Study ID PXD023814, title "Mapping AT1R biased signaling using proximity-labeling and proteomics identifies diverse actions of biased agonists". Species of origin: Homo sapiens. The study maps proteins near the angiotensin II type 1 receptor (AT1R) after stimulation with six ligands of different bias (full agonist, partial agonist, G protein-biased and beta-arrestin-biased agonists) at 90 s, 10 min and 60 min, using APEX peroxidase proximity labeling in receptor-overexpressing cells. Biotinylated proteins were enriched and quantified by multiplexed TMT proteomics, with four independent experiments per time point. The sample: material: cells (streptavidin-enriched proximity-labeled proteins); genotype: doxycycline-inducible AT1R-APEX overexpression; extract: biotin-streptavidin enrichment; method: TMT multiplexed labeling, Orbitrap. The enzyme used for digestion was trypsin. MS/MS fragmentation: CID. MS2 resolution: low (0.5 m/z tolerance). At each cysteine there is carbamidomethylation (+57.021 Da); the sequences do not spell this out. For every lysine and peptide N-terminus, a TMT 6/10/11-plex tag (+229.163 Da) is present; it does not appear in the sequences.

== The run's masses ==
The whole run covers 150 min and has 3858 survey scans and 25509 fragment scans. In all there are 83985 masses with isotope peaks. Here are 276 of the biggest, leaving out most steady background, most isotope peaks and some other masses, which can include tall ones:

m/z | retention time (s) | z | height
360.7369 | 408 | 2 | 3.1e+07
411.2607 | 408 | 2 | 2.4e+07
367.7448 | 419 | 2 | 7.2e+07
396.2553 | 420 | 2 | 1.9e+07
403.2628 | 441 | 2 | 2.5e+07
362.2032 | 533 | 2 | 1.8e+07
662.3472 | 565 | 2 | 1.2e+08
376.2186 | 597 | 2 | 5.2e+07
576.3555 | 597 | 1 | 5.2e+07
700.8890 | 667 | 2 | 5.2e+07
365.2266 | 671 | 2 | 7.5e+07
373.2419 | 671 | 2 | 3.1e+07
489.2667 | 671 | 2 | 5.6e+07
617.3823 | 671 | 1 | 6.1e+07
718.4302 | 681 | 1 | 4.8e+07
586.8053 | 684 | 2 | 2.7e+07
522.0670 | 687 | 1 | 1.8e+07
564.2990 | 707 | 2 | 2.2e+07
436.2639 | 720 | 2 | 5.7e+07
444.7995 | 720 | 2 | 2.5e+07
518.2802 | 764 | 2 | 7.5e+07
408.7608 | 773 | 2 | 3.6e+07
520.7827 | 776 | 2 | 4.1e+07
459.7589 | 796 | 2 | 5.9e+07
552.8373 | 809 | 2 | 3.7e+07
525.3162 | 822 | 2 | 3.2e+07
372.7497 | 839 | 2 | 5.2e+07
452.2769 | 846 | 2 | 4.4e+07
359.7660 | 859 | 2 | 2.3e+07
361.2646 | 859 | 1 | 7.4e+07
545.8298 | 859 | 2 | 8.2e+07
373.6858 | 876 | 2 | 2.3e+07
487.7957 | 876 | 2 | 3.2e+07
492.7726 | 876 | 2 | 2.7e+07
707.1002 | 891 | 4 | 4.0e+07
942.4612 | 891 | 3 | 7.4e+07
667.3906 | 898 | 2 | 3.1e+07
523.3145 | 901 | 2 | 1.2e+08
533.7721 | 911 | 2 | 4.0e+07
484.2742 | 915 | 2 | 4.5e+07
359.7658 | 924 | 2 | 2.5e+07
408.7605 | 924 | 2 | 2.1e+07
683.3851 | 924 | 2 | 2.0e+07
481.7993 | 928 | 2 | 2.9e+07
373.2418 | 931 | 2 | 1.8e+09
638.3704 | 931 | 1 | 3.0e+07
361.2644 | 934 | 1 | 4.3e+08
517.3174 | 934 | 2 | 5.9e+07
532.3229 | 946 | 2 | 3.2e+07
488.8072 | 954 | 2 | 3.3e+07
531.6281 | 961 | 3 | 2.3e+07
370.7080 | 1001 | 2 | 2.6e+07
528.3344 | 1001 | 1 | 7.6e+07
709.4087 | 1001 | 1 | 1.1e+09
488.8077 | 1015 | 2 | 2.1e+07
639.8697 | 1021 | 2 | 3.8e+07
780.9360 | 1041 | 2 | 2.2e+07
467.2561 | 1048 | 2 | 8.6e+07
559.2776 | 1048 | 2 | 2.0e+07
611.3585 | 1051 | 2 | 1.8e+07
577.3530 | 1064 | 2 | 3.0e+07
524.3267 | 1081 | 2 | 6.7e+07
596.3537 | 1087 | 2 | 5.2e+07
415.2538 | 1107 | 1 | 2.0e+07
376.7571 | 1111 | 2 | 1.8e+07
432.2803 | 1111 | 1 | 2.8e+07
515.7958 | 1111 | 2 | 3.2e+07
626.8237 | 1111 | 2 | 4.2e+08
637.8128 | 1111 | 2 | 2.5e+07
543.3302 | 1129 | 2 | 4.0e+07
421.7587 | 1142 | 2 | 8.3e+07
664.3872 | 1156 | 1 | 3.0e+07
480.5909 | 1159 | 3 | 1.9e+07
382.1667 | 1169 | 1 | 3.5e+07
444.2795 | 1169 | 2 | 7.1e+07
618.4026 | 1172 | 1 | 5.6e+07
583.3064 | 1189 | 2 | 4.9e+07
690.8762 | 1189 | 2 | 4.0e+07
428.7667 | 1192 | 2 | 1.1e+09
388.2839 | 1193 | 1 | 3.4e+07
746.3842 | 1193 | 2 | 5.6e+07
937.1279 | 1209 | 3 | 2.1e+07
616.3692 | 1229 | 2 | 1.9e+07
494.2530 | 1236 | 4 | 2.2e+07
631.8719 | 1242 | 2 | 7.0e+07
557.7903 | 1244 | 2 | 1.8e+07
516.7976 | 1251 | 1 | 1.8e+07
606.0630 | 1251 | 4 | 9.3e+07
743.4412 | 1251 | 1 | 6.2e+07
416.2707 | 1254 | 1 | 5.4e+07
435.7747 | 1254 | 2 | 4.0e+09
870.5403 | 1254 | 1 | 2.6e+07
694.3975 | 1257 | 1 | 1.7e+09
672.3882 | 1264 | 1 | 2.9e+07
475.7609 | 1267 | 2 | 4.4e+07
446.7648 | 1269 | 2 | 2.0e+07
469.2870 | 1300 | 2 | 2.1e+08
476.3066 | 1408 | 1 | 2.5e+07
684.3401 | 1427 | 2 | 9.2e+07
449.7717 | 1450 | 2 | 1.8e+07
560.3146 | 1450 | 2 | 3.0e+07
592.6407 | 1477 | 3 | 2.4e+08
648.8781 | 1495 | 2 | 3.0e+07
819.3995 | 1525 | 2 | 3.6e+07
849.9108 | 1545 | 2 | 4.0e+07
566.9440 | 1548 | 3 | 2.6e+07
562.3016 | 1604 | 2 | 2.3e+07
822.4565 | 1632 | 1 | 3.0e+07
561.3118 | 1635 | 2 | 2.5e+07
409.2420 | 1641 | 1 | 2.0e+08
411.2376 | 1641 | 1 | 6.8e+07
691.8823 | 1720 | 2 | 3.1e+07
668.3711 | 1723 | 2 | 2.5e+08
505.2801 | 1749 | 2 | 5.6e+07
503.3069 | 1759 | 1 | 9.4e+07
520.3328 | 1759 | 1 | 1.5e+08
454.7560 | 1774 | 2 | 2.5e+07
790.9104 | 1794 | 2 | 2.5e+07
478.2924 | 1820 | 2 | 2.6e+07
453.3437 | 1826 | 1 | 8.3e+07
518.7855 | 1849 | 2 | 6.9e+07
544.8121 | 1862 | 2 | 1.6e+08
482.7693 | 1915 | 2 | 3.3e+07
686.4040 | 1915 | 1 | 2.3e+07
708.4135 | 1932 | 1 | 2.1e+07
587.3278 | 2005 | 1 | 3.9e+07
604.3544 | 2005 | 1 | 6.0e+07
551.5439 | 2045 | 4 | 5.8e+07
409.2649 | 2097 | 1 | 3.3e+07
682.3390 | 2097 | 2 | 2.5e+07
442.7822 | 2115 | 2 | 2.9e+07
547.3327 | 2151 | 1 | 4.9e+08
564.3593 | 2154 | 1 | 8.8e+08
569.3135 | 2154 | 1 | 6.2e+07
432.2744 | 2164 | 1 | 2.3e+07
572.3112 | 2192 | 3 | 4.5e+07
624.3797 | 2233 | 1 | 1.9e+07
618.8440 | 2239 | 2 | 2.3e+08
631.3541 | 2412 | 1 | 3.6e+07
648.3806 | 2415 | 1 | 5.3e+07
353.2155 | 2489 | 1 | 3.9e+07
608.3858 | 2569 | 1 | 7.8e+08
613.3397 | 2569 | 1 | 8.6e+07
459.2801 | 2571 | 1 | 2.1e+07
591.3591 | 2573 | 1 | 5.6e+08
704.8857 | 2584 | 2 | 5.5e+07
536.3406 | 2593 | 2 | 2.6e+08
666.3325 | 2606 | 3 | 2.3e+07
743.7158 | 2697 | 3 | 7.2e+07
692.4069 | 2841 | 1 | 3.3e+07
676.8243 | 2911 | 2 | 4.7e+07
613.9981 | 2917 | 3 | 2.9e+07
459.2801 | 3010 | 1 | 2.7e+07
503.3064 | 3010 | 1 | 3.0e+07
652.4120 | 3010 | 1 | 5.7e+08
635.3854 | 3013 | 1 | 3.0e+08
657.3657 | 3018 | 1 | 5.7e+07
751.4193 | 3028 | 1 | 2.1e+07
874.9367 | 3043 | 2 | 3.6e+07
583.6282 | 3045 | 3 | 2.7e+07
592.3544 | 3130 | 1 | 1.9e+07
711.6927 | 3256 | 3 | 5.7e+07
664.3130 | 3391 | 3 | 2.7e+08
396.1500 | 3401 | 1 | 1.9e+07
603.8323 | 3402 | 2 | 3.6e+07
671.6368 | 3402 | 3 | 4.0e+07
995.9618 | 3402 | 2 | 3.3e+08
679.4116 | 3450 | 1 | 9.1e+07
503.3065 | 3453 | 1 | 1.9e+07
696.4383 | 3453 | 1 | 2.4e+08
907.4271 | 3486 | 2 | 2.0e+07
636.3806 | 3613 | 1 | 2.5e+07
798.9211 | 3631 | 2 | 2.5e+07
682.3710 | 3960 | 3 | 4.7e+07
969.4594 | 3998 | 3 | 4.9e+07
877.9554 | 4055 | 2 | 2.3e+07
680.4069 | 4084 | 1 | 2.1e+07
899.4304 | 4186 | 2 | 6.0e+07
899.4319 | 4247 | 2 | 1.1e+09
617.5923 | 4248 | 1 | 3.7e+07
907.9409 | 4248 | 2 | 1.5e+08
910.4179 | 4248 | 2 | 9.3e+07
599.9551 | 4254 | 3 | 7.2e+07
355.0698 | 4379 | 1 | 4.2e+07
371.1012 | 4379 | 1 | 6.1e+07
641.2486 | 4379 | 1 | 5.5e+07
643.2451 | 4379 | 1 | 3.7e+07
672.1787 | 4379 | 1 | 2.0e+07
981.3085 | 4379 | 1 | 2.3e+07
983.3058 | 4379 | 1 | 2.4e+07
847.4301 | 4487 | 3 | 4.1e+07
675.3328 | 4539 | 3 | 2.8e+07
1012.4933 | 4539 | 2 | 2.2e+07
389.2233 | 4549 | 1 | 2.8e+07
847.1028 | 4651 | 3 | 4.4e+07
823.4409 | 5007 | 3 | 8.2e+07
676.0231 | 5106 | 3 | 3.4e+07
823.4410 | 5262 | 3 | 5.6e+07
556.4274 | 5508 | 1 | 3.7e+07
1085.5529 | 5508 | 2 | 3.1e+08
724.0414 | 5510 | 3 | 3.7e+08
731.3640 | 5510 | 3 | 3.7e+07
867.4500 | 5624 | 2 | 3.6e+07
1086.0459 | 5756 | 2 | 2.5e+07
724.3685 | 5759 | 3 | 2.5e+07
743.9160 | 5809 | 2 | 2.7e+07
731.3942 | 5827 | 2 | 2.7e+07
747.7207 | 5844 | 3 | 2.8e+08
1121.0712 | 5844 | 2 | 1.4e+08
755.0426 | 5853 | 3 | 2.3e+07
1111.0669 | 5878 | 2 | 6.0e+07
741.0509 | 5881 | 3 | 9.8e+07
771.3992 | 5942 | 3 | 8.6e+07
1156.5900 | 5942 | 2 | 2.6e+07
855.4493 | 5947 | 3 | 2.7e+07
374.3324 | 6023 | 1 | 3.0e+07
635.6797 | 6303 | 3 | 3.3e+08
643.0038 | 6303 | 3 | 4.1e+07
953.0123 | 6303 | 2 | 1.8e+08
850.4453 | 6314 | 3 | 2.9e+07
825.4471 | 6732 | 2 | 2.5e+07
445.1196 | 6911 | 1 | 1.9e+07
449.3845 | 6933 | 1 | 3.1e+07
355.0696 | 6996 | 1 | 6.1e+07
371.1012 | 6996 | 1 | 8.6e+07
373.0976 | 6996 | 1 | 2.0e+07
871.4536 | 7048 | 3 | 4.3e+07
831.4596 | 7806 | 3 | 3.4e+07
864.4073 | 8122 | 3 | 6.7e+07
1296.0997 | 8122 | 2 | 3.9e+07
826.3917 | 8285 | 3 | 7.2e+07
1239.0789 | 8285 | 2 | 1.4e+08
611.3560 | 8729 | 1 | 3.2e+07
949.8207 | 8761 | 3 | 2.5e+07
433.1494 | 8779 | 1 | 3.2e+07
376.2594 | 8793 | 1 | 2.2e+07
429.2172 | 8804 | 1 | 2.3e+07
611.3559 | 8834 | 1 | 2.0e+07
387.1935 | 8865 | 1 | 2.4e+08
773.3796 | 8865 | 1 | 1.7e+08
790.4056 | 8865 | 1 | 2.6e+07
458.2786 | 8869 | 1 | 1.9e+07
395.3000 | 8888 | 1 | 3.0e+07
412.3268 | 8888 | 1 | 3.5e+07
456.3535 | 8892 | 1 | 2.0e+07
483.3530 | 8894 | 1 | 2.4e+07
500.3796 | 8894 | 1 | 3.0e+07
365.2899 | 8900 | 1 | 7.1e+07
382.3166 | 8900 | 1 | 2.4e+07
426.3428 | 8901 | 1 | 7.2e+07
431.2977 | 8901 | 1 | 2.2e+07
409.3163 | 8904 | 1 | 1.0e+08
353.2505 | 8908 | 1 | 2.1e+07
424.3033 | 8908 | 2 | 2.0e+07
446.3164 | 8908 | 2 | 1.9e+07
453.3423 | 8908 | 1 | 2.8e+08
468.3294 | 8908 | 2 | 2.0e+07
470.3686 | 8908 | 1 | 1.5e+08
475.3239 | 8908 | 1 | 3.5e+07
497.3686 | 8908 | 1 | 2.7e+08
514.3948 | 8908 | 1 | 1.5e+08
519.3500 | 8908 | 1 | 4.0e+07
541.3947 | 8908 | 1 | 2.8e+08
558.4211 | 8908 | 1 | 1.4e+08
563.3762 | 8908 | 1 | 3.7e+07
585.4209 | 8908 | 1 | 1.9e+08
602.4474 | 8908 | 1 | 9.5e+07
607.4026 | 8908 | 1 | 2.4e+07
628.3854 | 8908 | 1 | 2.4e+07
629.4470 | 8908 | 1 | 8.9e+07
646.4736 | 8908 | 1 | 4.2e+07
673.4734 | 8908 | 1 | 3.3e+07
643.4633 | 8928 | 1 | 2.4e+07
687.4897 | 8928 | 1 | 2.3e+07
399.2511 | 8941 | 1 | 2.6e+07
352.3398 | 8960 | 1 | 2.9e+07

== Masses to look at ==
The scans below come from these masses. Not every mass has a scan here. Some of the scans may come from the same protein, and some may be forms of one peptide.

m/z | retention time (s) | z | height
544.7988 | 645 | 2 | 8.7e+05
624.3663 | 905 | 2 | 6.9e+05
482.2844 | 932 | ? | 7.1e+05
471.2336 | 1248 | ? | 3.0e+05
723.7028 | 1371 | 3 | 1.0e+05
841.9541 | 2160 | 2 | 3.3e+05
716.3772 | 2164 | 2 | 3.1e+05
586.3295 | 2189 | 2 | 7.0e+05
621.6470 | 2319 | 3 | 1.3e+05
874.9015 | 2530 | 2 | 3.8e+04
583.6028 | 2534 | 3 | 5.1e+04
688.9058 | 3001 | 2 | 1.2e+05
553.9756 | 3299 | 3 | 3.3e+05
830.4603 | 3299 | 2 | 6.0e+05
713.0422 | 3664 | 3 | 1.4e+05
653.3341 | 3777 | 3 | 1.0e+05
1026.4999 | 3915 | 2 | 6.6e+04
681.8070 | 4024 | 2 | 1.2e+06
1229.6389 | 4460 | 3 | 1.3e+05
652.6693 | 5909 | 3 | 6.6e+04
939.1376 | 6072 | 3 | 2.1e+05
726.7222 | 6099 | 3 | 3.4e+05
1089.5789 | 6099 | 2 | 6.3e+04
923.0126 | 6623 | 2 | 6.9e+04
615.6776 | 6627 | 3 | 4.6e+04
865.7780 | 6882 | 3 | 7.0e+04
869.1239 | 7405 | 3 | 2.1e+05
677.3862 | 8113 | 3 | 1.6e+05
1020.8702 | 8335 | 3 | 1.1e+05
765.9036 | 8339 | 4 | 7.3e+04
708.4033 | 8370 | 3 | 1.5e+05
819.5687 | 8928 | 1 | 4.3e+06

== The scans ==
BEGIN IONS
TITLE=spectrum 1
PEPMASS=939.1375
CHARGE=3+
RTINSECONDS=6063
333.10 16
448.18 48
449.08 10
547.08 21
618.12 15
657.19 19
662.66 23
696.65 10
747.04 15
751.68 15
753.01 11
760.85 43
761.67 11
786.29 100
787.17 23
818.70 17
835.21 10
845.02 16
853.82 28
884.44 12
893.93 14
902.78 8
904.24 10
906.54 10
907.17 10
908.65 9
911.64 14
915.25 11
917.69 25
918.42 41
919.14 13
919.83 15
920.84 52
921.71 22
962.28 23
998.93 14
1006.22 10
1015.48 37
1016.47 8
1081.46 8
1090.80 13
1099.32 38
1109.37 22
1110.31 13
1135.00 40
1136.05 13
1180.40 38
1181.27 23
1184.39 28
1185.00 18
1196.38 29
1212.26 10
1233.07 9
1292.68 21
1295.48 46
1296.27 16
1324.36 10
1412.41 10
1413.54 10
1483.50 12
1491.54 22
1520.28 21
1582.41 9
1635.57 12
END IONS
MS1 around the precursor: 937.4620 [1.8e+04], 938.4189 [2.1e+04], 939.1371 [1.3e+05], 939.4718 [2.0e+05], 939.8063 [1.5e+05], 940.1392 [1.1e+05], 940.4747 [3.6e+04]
Explained peaks:
- y3, 333.10
- y4, 448.18
- y5, 547.08
- y6, 618.12
- y7, 747.04
- y9, 962.28
- y10, 1109.37
- y11, 1196.38
- y12, 1324.36
- y12²⁺, 662.66
- y14²⁺, 760.85
- y15, 1635.57
- y15²⁺, 818.70
- y17²⁺, 918.42
- y19²⁺, 1015.48
- b5, 657.19
- b6, 786.29
- b10, 1180.40
- b11, 1295.48
- b12²⁺, 696.65
- b13, 1491.54
- b15²⁺, 853.82
- b19²⁺, 1099.32
- b20²⁺, 1135.00
- b21²⁺, 1184.39
- b23²⁺, 1292.68
- y14-H2O²⁺, 751.68
- b15-H2O²⁺, 845.02
- b22-H2O²⁺, 1233.07
- y4+i, 449.08
- b6+i, 787.17
- y10+i, 1110.31
- b10+i, 1181.27
Putative peptide: GALADEPPSLDPVQSFSQEAVDTGR
Probability correct: 0.99
From: Chondroitin sulfate proteoglycan 4 (CSPG4, Q6UVK1)

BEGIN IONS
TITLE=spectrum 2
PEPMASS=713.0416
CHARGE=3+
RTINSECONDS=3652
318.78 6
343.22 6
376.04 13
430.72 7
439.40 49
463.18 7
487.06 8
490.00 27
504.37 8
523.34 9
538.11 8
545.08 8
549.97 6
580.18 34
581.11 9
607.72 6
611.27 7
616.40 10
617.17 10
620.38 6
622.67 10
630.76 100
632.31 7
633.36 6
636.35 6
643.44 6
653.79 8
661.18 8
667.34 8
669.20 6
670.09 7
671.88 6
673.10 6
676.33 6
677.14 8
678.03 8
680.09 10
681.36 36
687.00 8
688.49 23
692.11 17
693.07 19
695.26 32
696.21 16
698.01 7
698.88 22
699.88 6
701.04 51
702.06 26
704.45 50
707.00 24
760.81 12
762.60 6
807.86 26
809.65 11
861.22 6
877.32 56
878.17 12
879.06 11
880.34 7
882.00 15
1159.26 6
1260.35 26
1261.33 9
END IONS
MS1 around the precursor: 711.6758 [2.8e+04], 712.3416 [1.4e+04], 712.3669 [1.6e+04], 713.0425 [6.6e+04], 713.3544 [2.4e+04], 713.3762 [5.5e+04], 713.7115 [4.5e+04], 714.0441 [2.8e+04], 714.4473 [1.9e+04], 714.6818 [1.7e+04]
Explained peaks:
- y1, 376.04
- y2, 523.34
- y3, 636.35
- y4, 693.07
- y6, 877.32
- y6²⁺, 439.40
- y11²⁺, 688.49
- b4, 632.31
- b8²⁺, 545.08
- b9, 1159.26
- b9²⁺, 580.18
- b10, 1260.35
- b10²⁺, 630.76
- b14²⁺, 807.86
- b11-H2O²⁺, 670.09
- prec-H2O³⁺, 707.00
- y6+i, 878.17
- b10+i, 1261.33
Putative peptide: SEDAEVLDATPSGIM[Oxidation]K
Probability correct: 0.99
From: WD repeat-containing protein 44 (WDR44, Q5JSH3)

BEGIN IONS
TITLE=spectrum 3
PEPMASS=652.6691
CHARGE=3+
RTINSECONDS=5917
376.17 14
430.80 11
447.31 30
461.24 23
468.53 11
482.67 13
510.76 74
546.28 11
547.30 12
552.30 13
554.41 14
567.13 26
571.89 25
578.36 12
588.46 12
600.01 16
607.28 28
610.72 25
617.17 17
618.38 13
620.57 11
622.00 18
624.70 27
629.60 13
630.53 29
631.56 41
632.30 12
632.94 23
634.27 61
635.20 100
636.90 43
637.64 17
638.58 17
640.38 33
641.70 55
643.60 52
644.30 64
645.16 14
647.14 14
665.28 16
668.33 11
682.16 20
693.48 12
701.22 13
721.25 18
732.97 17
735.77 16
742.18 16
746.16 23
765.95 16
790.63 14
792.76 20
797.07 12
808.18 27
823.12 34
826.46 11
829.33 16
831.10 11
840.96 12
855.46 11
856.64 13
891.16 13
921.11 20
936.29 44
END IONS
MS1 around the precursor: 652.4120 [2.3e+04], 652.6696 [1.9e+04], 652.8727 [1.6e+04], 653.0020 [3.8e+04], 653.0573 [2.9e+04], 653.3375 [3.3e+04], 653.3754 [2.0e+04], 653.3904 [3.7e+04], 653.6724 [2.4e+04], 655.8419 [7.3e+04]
Explained peaks:
- y6, 823.12
- y7, 936.29
- y7²⁺, 468.53
- y10²⁺, 631.56
- b5, 808.18
- b7²⁺, 510.76
- b8²⁺, 567.13
- b9²⁺, 624.70
Putative peptide: ADYDNLVLDYEQLR
Probability correct: 0.90
From: Centromere-associated protein E (CENPE, Q02224)

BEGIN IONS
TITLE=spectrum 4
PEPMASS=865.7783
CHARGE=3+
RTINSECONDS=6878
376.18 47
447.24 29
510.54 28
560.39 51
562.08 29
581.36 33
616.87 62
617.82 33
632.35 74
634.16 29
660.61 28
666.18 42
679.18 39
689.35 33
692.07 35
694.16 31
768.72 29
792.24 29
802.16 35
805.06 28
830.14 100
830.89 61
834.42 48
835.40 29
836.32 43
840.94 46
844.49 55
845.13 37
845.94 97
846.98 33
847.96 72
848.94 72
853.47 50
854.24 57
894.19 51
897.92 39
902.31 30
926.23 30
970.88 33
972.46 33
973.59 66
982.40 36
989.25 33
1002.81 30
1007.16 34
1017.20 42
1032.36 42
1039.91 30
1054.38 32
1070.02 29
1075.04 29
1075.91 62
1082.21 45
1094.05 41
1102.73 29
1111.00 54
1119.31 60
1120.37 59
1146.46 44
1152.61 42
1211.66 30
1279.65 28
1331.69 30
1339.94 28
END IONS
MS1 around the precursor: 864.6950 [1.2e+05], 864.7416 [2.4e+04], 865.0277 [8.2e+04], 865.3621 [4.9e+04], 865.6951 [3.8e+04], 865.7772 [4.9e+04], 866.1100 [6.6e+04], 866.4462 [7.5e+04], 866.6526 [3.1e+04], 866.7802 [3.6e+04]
Explained peaks:
- y5, 679.18
- y6, 792.24
- y7²⁺, 447.24
- y14²⁺, 845.13
- b10, 1331.69
Putative peptide: GFTEDQLVLVEQNTLM[Oxidation]VEER
Probability correct: 0.90
From: Isoform A of Syntaxin-16 (STX16, O14662-2) (or a close relative)

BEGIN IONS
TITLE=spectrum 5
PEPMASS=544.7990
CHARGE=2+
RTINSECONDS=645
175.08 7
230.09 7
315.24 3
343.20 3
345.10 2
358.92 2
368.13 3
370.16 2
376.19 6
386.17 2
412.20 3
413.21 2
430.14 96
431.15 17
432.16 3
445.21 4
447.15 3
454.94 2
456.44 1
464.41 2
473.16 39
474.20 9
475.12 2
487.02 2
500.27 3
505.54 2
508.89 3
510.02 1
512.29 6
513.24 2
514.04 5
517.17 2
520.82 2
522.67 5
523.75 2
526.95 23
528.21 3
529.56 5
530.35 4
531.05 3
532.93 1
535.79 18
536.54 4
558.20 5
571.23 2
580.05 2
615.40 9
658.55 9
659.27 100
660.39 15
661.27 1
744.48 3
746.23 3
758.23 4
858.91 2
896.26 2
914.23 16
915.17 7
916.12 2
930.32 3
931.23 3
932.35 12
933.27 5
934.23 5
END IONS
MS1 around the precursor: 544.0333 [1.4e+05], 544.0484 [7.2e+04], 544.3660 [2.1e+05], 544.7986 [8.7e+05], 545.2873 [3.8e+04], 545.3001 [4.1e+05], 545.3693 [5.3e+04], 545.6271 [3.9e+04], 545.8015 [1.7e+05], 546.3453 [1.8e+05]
Explained peaks:
- y1, 175.08
- y4, 430.14
- y7, 659.27
- y8, 746.23
- b1, 343.20
- b8, 914.23
- y5-NH3, 528.21
- prec-H2O²⁺, 535.79
- y4+i, 431.15
- y7+i, 660.39
- b8+i, 915.17
Putative peptide: ISGGDPTGR
Probability correct: 0.55
Could also be: TGGLGPSDR [0.20]
The fragments do not clearly separate these candidates.

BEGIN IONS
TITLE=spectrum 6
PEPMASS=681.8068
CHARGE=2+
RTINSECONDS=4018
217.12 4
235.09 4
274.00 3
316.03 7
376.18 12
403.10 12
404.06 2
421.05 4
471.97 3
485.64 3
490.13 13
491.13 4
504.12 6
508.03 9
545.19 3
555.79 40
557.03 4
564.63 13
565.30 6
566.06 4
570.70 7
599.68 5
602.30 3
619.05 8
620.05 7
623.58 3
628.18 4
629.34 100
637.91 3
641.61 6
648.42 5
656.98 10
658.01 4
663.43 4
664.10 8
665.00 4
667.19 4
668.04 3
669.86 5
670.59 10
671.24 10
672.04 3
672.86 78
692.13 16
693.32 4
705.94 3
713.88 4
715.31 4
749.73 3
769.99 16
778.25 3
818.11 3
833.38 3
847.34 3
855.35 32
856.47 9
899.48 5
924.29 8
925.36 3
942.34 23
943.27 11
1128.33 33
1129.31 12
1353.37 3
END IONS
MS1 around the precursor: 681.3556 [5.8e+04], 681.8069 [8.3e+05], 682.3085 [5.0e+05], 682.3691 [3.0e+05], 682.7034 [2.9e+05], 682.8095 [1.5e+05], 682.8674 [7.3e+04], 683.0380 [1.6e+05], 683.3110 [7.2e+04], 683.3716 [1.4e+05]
Explained peaks:
- y2, 235.09
- y3, 421.05
- y4, 508.03
- y5, 671.24
- y6, 818.11
- b3, 545.19
- b4, 692.13
- b5, 855.35
- b6, 942.34
- b7, 1128.33
- y3-H2O, 403.10
- y4-H2O, 490.13
- b6-H2O, 924.29
- prec-H2O²⁺, 672.86
- y3-H2O+i, 404.06
- y4-H2O+i, 491.13
- b4+i, 693.32
- b5+i, 856.47
- b6-H2O+i, 925.36
- b6+i, 943.27
- b7+i, 1129.31
Putative peptide: EDAFYSWES
Probability correct: 0.99
From: Eukaryotic translation initiation factor 4 gamma 1 (EIF4G1, Q04637)

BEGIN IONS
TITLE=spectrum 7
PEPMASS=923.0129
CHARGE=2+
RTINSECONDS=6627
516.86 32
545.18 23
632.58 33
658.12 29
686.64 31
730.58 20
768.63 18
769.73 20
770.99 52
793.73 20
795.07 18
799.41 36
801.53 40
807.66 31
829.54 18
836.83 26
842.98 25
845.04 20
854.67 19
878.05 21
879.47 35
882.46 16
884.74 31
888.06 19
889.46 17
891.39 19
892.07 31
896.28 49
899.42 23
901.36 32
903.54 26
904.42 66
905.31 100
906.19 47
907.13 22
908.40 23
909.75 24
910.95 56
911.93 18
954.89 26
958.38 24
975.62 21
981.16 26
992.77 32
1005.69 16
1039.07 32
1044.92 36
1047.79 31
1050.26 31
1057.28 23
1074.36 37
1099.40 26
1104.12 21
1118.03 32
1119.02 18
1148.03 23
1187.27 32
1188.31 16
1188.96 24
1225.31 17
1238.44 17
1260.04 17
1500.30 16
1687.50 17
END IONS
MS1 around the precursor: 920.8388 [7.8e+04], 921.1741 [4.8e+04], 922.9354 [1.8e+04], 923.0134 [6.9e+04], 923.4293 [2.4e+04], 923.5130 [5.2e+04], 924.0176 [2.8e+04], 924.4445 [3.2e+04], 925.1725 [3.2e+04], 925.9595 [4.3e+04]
Explained peaks:
- y7, 801.53
- y10, 1074.36
- y11, 1187.27
- b3, 545.18
- b4, 658.12
- y10-NH3, 1057.28
- y11+i, 1188.31
Putative peptide: DSLLISADDAEVVLR
Probability correct: 0.90
From: Midasin (MDN1, Q9NU22)

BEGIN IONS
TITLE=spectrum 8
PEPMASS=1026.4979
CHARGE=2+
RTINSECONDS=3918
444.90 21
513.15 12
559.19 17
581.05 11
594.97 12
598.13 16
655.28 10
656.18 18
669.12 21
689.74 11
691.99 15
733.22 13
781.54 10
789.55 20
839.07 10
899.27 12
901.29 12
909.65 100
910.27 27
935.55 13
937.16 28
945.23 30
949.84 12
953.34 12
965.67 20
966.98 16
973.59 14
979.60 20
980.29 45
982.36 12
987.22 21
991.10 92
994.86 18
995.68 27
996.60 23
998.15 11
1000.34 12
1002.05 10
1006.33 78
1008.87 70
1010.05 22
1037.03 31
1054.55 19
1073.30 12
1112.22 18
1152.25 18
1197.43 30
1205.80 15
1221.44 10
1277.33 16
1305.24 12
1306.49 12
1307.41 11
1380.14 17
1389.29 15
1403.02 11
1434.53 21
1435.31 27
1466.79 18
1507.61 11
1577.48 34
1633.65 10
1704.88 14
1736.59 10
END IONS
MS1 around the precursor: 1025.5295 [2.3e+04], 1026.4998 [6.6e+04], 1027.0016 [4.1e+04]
Explained peaks:
- y11, 1073.30
- b3, 444.90
- b7, 979.60
- b12, 1434.53
- b15, 1704.88
- y9-H2O, 901.29
- b5-NH3, 655.28
Putative peptide: SAGVQCFGPTAEAAQLES
Probability correct: 0.40
From: Trifunctional purine biosynthetic protein adenosine-3 (GART, P22102), if the peptide is right

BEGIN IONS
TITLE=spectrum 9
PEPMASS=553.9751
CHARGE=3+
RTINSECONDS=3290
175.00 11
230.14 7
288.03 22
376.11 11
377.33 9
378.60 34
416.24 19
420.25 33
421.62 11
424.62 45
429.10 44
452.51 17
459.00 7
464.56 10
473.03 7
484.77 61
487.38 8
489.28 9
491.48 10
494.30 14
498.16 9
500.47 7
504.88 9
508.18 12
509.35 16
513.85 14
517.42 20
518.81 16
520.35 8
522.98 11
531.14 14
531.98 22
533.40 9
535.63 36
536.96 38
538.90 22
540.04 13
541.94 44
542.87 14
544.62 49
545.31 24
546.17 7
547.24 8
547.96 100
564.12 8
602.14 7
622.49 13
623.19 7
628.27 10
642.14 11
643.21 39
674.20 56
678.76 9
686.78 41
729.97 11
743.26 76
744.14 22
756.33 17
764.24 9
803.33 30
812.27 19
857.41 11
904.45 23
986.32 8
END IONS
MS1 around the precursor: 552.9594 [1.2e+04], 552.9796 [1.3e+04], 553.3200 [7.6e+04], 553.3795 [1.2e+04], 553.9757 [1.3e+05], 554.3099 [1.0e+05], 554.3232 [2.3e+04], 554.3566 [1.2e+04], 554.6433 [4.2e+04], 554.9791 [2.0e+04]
Explained peaks:
- y1, 175.00
- y2, 288.03
- y3, 416.24
- y4, 545.31
- y5, 674.20
- y6, 803.33
- y7, 904.45
- y7²⁺, 452.51
- y8²⁺, 509.35
- b4, 643.21
- b5, 756.33
- b6, 857.41
- b6²⁺, 429.10
- b7, 986.32
- b10²⁺, 686.78
- b11²⁺, 743.26
- b6-H2O²⁺, 420.25
- b7-H2O²⁺, 484.77
- a3, 487.38
- prec-H2O³⁺, 547.96
- y4+i, 546.17
Putative peptide: LATQLTEEEQIR
Probability correct: 0.99
From: RING finger protein 11 (RNF11, Q9Y3C5)

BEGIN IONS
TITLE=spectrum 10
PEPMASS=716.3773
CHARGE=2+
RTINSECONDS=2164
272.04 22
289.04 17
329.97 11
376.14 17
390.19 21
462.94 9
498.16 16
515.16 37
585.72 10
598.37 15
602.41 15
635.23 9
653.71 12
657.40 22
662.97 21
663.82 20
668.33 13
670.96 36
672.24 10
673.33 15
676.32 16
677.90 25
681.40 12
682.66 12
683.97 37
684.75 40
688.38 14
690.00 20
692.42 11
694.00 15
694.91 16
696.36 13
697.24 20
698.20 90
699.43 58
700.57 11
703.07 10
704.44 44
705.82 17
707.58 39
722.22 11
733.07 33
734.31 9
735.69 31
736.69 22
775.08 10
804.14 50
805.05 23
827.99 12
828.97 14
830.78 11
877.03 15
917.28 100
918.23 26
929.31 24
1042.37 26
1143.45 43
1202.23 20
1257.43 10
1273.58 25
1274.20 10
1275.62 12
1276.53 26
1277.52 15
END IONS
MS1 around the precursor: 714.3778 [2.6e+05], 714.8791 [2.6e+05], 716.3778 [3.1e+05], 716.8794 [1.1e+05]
Explained peaks:
- y2, 289.04
- y4, 515.16
- y8, 929.31
- y9, 1042.37
- b1, 390.19
- b4, 733.07
- b5, 804.14
- b6, 917.28
- b8, 1143.45
- b9, 1257.43
- y2-NH3, 272.04
- y4-NH3, 498.16
- prec-H2O²⁺, 707.58
- b5+i, 805.05
- b6+i, 918.23
Putative peptide: CLTEALPENR
Probability correct: 0.99
From: Kinetochore-associated protein 1 (KNTC1, P50748)

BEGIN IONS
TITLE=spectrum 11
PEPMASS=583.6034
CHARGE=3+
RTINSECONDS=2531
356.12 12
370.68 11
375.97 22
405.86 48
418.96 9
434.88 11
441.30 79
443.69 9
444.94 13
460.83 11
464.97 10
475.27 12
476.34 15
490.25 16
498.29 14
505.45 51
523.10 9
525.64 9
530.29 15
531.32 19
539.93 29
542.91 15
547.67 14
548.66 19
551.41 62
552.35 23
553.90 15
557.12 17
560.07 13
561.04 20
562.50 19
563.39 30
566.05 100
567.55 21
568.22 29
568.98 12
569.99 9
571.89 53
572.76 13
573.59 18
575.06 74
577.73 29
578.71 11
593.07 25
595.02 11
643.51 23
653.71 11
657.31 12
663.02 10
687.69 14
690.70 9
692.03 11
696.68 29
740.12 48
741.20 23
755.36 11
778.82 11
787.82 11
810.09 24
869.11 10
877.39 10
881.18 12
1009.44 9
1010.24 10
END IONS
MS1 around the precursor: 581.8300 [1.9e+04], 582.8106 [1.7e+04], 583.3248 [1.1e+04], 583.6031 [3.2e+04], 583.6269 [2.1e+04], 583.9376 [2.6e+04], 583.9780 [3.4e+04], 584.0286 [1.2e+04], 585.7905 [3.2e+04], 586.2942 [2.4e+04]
Explained peaks:
- y4, 593.07
- y5, 740.12
- y6²⁺, 434.88
- y8, 1010.24
- b6, 881.18
- b6²⁺, 441.30
- b7, 1009.44
- b9²⁺, 643.51
- b11²⁺, 787.82
- b7²⁺ or y8²⁺, 505.45
- prec-H2O³⁺, 577.73
- y5+i, 741.20
Putative peptide: CYSVAAQFEECR
Probability correct: 0.90
From: DnaJ homolog subfamily C member 13 (DNAJC13, O75165)

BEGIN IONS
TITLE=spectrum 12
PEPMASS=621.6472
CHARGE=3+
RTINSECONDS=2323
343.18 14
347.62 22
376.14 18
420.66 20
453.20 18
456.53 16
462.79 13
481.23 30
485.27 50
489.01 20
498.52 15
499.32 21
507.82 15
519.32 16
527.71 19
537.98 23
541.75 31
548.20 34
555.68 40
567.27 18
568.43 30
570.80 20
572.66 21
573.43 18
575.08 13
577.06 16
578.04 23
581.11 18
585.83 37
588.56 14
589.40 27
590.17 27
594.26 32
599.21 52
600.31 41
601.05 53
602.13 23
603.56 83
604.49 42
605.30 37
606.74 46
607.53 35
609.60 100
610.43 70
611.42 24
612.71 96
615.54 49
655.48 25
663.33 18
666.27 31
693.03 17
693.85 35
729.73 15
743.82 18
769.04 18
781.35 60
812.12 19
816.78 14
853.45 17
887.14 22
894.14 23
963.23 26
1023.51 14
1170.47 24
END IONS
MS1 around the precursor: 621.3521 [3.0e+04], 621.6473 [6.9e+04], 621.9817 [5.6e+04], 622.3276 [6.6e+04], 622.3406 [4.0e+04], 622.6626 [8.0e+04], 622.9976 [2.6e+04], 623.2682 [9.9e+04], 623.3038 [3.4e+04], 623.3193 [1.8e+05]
Explained peaks:
- y5, 666.27
- y6, 781.35
- y8, 1023.51
- y9, 1170.47
- y9²⁺, 585.83
- b2, 481.23
- b3, 594.26
- b5²⁺, 420.66
- b6²⁺, 485.27
- b7²⁺, 541.75
- b8²⁺, 599.21
- b9²⁺, 663.33
- a2, 453.20
- prec-H2O³⁺, 615.54
Putative peptide: NHIVM[Oxidation]EIDQEAYR
Probability correct: 0.99
From: Acyl-CoA 6-desaturase (FADS2, O95864)

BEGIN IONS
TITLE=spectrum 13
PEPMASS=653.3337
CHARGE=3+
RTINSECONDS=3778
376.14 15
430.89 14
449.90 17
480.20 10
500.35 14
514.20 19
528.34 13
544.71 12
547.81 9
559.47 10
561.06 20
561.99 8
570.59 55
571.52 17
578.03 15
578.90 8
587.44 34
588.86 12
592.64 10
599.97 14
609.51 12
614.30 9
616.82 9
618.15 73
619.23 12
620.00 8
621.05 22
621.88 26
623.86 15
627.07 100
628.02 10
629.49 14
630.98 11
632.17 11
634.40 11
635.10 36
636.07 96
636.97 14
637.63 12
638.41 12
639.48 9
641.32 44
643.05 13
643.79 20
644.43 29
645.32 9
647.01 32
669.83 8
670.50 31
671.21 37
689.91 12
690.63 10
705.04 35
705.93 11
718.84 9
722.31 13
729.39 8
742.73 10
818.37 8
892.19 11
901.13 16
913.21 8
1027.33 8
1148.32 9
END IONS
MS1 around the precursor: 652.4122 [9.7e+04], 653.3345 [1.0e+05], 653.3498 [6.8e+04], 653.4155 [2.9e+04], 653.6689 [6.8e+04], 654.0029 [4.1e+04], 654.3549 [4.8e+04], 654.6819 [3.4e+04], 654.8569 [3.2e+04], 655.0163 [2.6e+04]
Explained peaks:
- y4, 561.06
- y5, 618.15
- y6, 705.04
- y7, 818.37
- y10²⁺, 587.44
- b7, 1027.33
- b7²⁺, 514.20
- b8²⁺, 570.59
- b9²⁺, 627.07
- b10²⁺, 671.21
- y8-H2O, 913.21
- y4+i, 561.99
- y5+i, 619.23
- y6+i, 705.93
Putative peptide: DSPQQLELLSGPCER
Probability correct: 0.90
From: Interferon alpha/beta receptor 2 (IFNAR2, P48551)

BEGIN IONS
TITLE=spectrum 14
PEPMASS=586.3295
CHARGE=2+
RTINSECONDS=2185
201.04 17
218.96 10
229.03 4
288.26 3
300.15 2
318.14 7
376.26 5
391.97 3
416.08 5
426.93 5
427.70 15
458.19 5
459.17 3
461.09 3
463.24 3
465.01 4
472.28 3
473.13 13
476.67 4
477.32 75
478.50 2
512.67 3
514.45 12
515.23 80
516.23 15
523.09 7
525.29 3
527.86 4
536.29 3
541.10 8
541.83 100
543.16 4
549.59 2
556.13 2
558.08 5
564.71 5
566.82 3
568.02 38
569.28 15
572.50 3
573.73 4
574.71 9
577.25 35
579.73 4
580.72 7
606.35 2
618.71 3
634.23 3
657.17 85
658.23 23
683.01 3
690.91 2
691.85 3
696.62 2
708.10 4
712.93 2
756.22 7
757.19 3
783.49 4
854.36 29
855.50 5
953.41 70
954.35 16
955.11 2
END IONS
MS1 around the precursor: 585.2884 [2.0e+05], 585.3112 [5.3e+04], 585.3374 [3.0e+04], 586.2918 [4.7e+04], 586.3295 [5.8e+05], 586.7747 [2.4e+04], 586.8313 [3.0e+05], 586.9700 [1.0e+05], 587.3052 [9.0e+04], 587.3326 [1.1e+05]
Explained peaks:
- y2, 218.96
- y3, 318.14
- y8, 657.17
- y9, 756.22
- b2, 416.08
- b3, 515.23
- b8, 854.36
- b9, 953.41
- y2-H2O, 201.04
- prec-H2O²⁺, 577.25
- b3+i, 516.23
- y8+i, 658.23
- y9+i, 757.19
- b8+i, 855.50
- b9+i, 954.35
Putative peptide: SVVPGGGAVEA
Probability correct: 0.99
From: T-complex protein 1 subunit alpha (TCP1, P17987)

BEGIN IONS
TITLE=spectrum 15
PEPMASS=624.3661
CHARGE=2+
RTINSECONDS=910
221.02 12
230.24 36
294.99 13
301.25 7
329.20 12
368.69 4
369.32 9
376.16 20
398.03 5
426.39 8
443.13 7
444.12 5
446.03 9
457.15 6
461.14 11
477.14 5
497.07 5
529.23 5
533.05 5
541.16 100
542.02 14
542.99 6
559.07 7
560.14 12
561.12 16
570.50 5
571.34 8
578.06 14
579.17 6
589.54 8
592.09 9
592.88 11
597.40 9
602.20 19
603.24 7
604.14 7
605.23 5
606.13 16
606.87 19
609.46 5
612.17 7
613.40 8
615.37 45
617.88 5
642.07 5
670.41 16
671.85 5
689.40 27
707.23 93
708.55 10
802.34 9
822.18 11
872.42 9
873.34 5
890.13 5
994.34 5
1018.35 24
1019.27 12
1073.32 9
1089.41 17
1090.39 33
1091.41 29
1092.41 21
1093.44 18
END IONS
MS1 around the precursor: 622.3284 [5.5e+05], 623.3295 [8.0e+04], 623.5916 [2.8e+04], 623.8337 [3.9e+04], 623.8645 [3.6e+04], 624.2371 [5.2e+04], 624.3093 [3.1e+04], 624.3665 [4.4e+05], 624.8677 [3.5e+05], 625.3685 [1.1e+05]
Explained peaks:
- y1, 376.16
- y2, 477.14
- y3, 578.06
- y4, 707.23
- y5, 822.18
- y6²⁺, 461.14
- b3, 541.16
- b4, 670.41
- b6, 872.42
- y3-H2O, 560.14
- y3-NH3, 561.12
- a2, 398.03
- prec-H2O²⁺, 615.37
- b3+i, 542.02
- y3+i, 579.17
- b6+i, 873.34
Putative peptide: PVDETTK
Probability correct: 0.98
From: WD repeat-containing protein 44 (WDR44, Q5JSH3)

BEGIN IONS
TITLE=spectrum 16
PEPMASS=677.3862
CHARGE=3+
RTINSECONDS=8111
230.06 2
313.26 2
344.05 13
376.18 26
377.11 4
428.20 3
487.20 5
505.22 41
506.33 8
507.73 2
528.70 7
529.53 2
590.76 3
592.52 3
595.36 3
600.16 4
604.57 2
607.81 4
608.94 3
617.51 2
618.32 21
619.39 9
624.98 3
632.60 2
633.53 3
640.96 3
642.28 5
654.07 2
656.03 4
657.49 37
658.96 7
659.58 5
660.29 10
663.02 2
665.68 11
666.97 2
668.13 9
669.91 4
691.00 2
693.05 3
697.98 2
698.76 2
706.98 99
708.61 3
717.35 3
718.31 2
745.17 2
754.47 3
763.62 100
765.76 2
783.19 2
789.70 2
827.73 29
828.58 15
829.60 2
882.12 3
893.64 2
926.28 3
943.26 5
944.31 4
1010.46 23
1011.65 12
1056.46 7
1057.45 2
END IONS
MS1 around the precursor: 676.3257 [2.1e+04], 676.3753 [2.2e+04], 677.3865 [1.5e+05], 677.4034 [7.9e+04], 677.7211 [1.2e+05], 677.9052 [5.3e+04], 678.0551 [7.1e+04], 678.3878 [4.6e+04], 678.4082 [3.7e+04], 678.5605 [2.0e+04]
Explained peaks:
- y1, 376.18
- y2, 505.22
- y3, 618.32
- y4, 717.35
- b7, 1056.46
- b7²⁺, 528.70
- b9²⁺, 657.49
- b10²⁺, 706.98
- b11²⁺, 763.62
- b12²⁺ or y12-H2O²⁺, 827.73
- y1+i, 377.11
- y2+i, 506.33
- y3+i, 619.39
- b7+i, 1057.45
Putative peptide: QEEIDVIQEVLEK
Probability correct: 0.99
From: Midasin (MDN1, Q9NU22)

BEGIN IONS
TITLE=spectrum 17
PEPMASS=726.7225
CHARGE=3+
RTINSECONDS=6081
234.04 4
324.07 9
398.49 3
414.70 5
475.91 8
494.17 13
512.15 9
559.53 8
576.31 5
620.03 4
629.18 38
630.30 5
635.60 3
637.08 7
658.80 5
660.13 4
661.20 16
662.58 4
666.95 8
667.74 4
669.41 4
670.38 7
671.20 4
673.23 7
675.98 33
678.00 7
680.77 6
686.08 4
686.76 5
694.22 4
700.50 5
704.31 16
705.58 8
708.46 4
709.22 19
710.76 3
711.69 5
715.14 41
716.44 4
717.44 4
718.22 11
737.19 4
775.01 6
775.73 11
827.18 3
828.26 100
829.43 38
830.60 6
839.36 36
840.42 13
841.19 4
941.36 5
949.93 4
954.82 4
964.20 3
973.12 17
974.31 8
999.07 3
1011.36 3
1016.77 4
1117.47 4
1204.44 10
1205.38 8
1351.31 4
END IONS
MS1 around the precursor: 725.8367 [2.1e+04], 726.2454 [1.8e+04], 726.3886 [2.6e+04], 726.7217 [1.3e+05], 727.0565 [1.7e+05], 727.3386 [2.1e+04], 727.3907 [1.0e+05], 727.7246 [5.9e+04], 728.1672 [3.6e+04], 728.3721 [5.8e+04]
Explained peaks:
- y2, 234.04
- y6, 629.18
- y8, 839.36
- b5, 715.14
- b6, 828.26
- b8²⁺, 512.15
- b9²⁺, 576.31
- b11²⁺, 670.38
- b13²⁺, 775.73
- b17²⁺, 973.12
- y13-H2O²⁺, 666.95
- b11-H2O²⁺, 661.20
- y6+i, 630.30
- b6+i, 829.43
- y8+i, 840.42
Putative peptide: GGEELLPPESTPIPANLSQ
Probability correct: 0.90
From: Eukaryotic translation initiation factor 4 gamma 1 (EIF4G1, Q04637)

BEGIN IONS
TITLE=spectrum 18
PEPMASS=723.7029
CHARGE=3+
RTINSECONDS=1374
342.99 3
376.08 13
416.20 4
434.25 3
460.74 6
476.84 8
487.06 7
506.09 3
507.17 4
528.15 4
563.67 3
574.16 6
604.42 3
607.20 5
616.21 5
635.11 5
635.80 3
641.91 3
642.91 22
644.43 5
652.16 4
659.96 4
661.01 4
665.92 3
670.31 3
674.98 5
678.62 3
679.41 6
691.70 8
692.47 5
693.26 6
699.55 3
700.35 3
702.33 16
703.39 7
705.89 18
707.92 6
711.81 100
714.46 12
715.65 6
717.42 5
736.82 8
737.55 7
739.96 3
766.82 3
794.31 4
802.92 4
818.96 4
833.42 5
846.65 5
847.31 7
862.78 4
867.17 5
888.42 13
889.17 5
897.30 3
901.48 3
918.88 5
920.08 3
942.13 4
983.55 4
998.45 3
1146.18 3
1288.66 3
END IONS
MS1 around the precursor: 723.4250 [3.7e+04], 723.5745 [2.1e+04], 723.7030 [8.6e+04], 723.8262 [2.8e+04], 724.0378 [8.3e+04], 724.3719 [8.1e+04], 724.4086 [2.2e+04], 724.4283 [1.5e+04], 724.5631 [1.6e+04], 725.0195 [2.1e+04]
Explained peaks:
- y1, 376.08
- y6, 867.17
- b3, 487.06
- b4, 574.16
- b13²⁺, 702.33
- b12-H2O²⁺, 642.91
- b17-H2O²⁺, 888.42
Putative peptide: TGVSPGDVSDSATSDSTK
Probability correct: 0.90
From: Rho GTPase-activating protein 21 (ARHGAP21, Q5T5U3)

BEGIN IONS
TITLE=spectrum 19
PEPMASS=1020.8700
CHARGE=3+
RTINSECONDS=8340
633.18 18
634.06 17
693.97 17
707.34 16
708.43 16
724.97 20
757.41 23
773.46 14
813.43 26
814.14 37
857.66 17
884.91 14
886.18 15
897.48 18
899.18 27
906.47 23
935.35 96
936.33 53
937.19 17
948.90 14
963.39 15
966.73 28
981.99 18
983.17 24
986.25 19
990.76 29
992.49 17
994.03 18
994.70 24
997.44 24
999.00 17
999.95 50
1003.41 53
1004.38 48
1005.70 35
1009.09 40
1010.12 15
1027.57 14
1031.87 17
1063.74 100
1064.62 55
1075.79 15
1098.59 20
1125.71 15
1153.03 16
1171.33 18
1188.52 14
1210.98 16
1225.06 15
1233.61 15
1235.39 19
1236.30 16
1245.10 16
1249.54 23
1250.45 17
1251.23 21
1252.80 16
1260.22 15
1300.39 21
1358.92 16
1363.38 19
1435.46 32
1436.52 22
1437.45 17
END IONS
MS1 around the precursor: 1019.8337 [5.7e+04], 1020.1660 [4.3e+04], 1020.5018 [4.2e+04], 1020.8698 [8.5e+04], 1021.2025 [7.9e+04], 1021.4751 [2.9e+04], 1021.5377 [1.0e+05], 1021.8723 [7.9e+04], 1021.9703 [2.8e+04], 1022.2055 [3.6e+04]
Explained peaks:
- y6, 935.35
- y8, 1249.54
- y10, 1435.46
- y19²⁺, 1252.80
- y21²⁺, 1358.92
- b12²⁺, 813.43
- b14²⁺, 906.47
- b15²⁺, 999.95
- b10²⁺ or y4-H2O, 707.34
- b16²⁺ or y7, 1063.74
- y6+i, 936.33
- y8+i, 1250.45
- y10+i, 1436.52
Putative peptide: DPDVNM[Oxidation]LHVFVLGEWQPIEYGK
Probability correct: 0.90
From: Acyl-CoA 6-desaturase (FADS2, O95864)

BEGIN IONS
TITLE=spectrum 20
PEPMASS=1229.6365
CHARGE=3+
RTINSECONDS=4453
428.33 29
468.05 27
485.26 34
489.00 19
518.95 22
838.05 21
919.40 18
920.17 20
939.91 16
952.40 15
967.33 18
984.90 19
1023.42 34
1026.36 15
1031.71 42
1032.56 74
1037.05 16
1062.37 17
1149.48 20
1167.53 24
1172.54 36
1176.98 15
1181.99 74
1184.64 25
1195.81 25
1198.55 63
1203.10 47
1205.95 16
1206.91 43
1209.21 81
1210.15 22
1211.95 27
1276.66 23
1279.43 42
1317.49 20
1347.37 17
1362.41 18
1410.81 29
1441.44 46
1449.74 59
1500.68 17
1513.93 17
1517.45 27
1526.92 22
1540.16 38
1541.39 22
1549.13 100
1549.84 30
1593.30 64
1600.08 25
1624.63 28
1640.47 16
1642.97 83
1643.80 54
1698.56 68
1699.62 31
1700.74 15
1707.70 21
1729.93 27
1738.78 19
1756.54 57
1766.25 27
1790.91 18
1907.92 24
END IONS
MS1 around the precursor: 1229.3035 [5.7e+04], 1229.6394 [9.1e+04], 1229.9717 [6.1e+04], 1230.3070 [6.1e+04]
Explained peaks:
- y17²⁺, 919.40
- y19²⁺, 1031.71
- y28²⁺, 1449.74
- y29²⁺, 1500.68
- y30²⁺, 1549.13
- y32²⁺, 1642.97
- b15, 1624.63
- b30²⁺, 1593.30
- b33²⁺, 1756.54
- y8²⁺ or y4-NH3, 485.26
Putative peptide: TASTPTPPQTGGGLEPQANGETPQVAVIVRPDDR at M+1
Probability correct: 0.50
Could also be: TASTPTPPQTGGGLEPQAN[Deamidated]GETPQVAVIVRPDDR [0.30]; TASTPTPPQTGGGLEPQANGETPQ[Deamidated]VAVIVRPDDR [0.05]
From: Eukaryotic translation initiation factor 4 gamma 1 (EIF4G1, Q04637)

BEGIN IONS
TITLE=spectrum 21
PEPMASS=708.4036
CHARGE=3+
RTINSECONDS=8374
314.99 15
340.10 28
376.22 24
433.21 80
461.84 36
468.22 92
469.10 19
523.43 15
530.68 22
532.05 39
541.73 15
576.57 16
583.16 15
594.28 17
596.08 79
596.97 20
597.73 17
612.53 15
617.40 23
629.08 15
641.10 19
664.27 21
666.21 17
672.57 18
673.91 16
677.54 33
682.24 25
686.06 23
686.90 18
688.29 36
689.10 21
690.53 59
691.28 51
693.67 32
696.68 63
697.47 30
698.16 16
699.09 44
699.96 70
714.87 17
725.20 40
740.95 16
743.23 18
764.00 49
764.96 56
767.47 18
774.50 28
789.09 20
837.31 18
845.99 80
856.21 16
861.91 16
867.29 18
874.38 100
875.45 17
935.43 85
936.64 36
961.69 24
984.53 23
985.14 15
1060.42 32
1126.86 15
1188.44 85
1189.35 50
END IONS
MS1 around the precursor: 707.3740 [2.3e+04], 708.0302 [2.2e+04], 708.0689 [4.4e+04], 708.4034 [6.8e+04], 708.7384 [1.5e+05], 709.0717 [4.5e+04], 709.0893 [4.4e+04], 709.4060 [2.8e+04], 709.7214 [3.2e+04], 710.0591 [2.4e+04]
Explained peaks:
- y1, 376.22
- y2, 433.21
- y3, 596.08
- y4, 725.20
- y6, 935.43
- y6²⁺, 468.22
- y7²⁺, 532.05
- b4, 688.29
- b7, 1060.42
- b7²⁺, 530.68
- b8, 1188.44
- b10²⁺, 699.96
- b12²⁺, 845.99
- b6 or b13²⁺, 874.38
- y3+i, 596.97
- b4+i, 689.10
- b8+i, 1189.35
Putative peptide: VFVLGEWQPIEYGK
Probability correct: 0.99
From: Acyl-CoA 6-desaturase (FADS2, O95864)

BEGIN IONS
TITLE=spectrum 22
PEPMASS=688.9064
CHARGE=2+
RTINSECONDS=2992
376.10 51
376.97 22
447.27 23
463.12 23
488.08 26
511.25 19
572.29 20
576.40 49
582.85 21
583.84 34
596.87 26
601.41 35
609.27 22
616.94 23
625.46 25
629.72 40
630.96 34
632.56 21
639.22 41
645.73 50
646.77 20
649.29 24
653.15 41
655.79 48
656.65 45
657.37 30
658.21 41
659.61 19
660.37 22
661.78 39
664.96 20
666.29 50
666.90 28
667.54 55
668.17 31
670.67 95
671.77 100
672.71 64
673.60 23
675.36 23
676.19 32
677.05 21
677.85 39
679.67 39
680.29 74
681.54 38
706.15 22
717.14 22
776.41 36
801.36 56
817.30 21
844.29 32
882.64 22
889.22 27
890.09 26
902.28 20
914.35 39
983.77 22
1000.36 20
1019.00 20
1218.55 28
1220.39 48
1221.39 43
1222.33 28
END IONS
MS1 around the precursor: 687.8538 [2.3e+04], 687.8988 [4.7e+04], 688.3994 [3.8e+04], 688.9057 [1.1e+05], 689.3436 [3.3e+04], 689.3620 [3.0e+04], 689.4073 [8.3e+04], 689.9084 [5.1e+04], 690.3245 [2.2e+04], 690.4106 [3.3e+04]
Explained peaks:
- y1, 376.10
- y2, 463.12
- y3, 576.40
- y5, 776.41
- b2, 488.08
- b3, 601.41
- b5, 801.36
- b6, 914.35
- prec-H2O²⁺, 680.29
Putative peptide: EELAELSK
Probability correct: 0.99
From: Tetratricopeptide repeat protein 19, mitochondrial (TTC19, Q6DKK2)

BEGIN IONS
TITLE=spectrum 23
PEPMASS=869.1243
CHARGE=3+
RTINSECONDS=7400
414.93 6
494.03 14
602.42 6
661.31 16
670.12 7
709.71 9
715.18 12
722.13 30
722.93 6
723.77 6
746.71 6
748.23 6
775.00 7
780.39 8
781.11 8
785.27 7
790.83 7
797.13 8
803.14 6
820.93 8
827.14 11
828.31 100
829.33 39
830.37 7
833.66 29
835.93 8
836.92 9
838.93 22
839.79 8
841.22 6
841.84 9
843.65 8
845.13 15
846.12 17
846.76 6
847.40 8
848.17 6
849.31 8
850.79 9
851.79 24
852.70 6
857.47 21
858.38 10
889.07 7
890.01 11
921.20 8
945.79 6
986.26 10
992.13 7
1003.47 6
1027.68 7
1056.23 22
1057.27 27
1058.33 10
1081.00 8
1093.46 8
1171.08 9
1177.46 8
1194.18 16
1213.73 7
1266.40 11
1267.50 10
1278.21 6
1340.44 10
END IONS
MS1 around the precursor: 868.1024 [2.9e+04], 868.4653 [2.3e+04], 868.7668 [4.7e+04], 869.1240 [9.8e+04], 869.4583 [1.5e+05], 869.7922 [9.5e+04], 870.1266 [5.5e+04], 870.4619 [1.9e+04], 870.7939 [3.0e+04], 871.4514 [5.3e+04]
Relative to scan 17, the neutral mass is about 427.21 Da heavier. Shared peaks include scan 17's b5, b6 and b11²⁺. Shifted by that mass: that scan's y6 to 1056.23 (y10 here), y8 to 1266.40 (y12 here).
Explained peaks:
- y10, 1056.23
- y12, 1266.40
- b5, 715.18
- b6, 828.31
- b11²⁺, 670.12
- b19²⁺, 1081.00
- b21²⁺, 1194.18
- b12-H2O²⁺, 709.71
- y6 or b11-H2O²⁺, 661.31
- b6+i, 829.33
- y12+i, 1267.50
Putative peptide: GGEELLPPESTPIPANLSQNLEA
Probability correct: 0.90
From: Eukaryotic translation initiation factor 4 gamma 1 (EIF4G1, Q04637)

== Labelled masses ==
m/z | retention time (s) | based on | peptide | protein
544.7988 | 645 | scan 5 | ISGGDPTGR (uncertain) | -
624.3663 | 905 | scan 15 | PVDETTK | WDR44
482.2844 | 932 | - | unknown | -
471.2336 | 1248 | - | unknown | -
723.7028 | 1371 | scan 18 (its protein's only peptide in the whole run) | TGVSPGDVSDSATSDSTK | ARHGAP21 (rests on one peptide)
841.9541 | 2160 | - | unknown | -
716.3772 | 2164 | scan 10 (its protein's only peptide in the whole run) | CLTEALPENR | KNTC1 (rests on one peptide)
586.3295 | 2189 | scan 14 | SVVPGGGAVEA | TCP1
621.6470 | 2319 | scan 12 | NHIVM[Oxidation]EIDQEAYR | FADS2
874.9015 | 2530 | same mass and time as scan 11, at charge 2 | CYSVAAQFEECR | DNAJC13
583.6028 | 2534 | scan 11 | CYSVAAQFEECR | DNAJC13
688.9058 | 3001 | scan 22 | EELAELSK | TTC19
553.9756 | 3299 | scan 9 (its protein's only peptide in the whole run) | LATQLTEEEQIR | RNF11 (rests on one peptide)
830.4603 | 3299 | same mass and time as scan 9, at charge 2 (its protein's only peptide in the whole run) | LATQLTEEEQIR | RNF11 (rests on one peptide)
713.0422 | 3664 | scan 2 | SEDAEVLDATPSGIM[Oxidation]K | WDR44
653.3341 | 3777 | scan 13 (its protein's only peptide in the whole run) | DSPQQLELLSGPCER | IFNAR2 (rests on one peptide)
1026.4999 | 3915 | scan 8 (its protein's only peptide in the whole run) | SAGVQCFGPTAEAAQLES (only a guess) | GART, if the peptide is right (rests on one peptide)
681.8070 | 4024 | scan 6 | EDAFYSWES | EIF4G1
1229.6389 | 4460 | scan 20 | TASTPTPPQTGGGLEPQANGETPQVAVIVRPDDR at M+1 (modification uncertain) | EIF4G1
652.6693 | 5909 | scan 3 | ADYDNLVLDYEQLR | CENPE
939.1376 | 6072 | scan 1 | GALADEPPSLDPVQSFSQEAVDTGR | CSPG4
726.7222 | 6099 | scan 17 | GGEELLPPESTPIPANLSQ | EIF4G1
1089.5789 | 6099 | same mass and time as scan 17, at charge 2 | GGEELLPPESTPIPANLSQ | EIF4G1
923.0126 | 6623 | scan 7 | DSLLISADDAEVVLR | MDN1
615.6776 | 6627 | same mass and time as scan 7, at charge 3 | DSLLISADDAEVVLR | MDN1
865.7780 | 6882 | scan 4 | GFTEDQLVLVEQNTLM[Oxidation]VEER | STX16 (or a close relative)
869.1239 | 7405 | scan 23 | GGEELLPPESTPIPANLSQNLEA | EIF4G1
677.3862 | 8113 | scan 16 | QEEIDVIQEVLEK | MDN1
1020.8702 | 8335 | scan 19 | DPDVNM[Oxidation]LHVFVLGEWQPIEYGK | FADS2
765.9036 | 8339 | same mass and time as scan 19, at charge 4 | DPDVNM[Oxidation]LHVFVLGEWQPIEYGK | FADS2
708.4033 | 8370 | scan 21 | VFVLGEWQPIEYGK | FADS2
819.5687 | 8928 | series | likely an ethoxylated polymer, in a series with steps of C2H4O | -

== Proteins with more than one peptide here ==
- Scans 2 and 15: 2 peptides of WD repeat-containing protein 44 (WDR44, Q5JSH3). These scans cover residues 150-156 and 871-886 of its 913 residues.
- Scans 6, 17, 20 and 23: 4 peptides of Eukaryotic translation initiation factor 4 gamma 1 (EIF4G1, Q04637). These scans cover residues 202-235, 479-501 and 1557-1565 of its 1599 residues.
- Scans 7 and 16: 2 peptides of Midasin (MDN1, Q9NU22). These scans cover residues 1313-1325 and 2131-2145 of its 5596 residues.
- Scans 12, 19 and 21: 3 peptides of Acyl-CoA 6-desaturase (FADS2, O95864). These scans cover residues 230-251 and 341-353 of its 444 residues.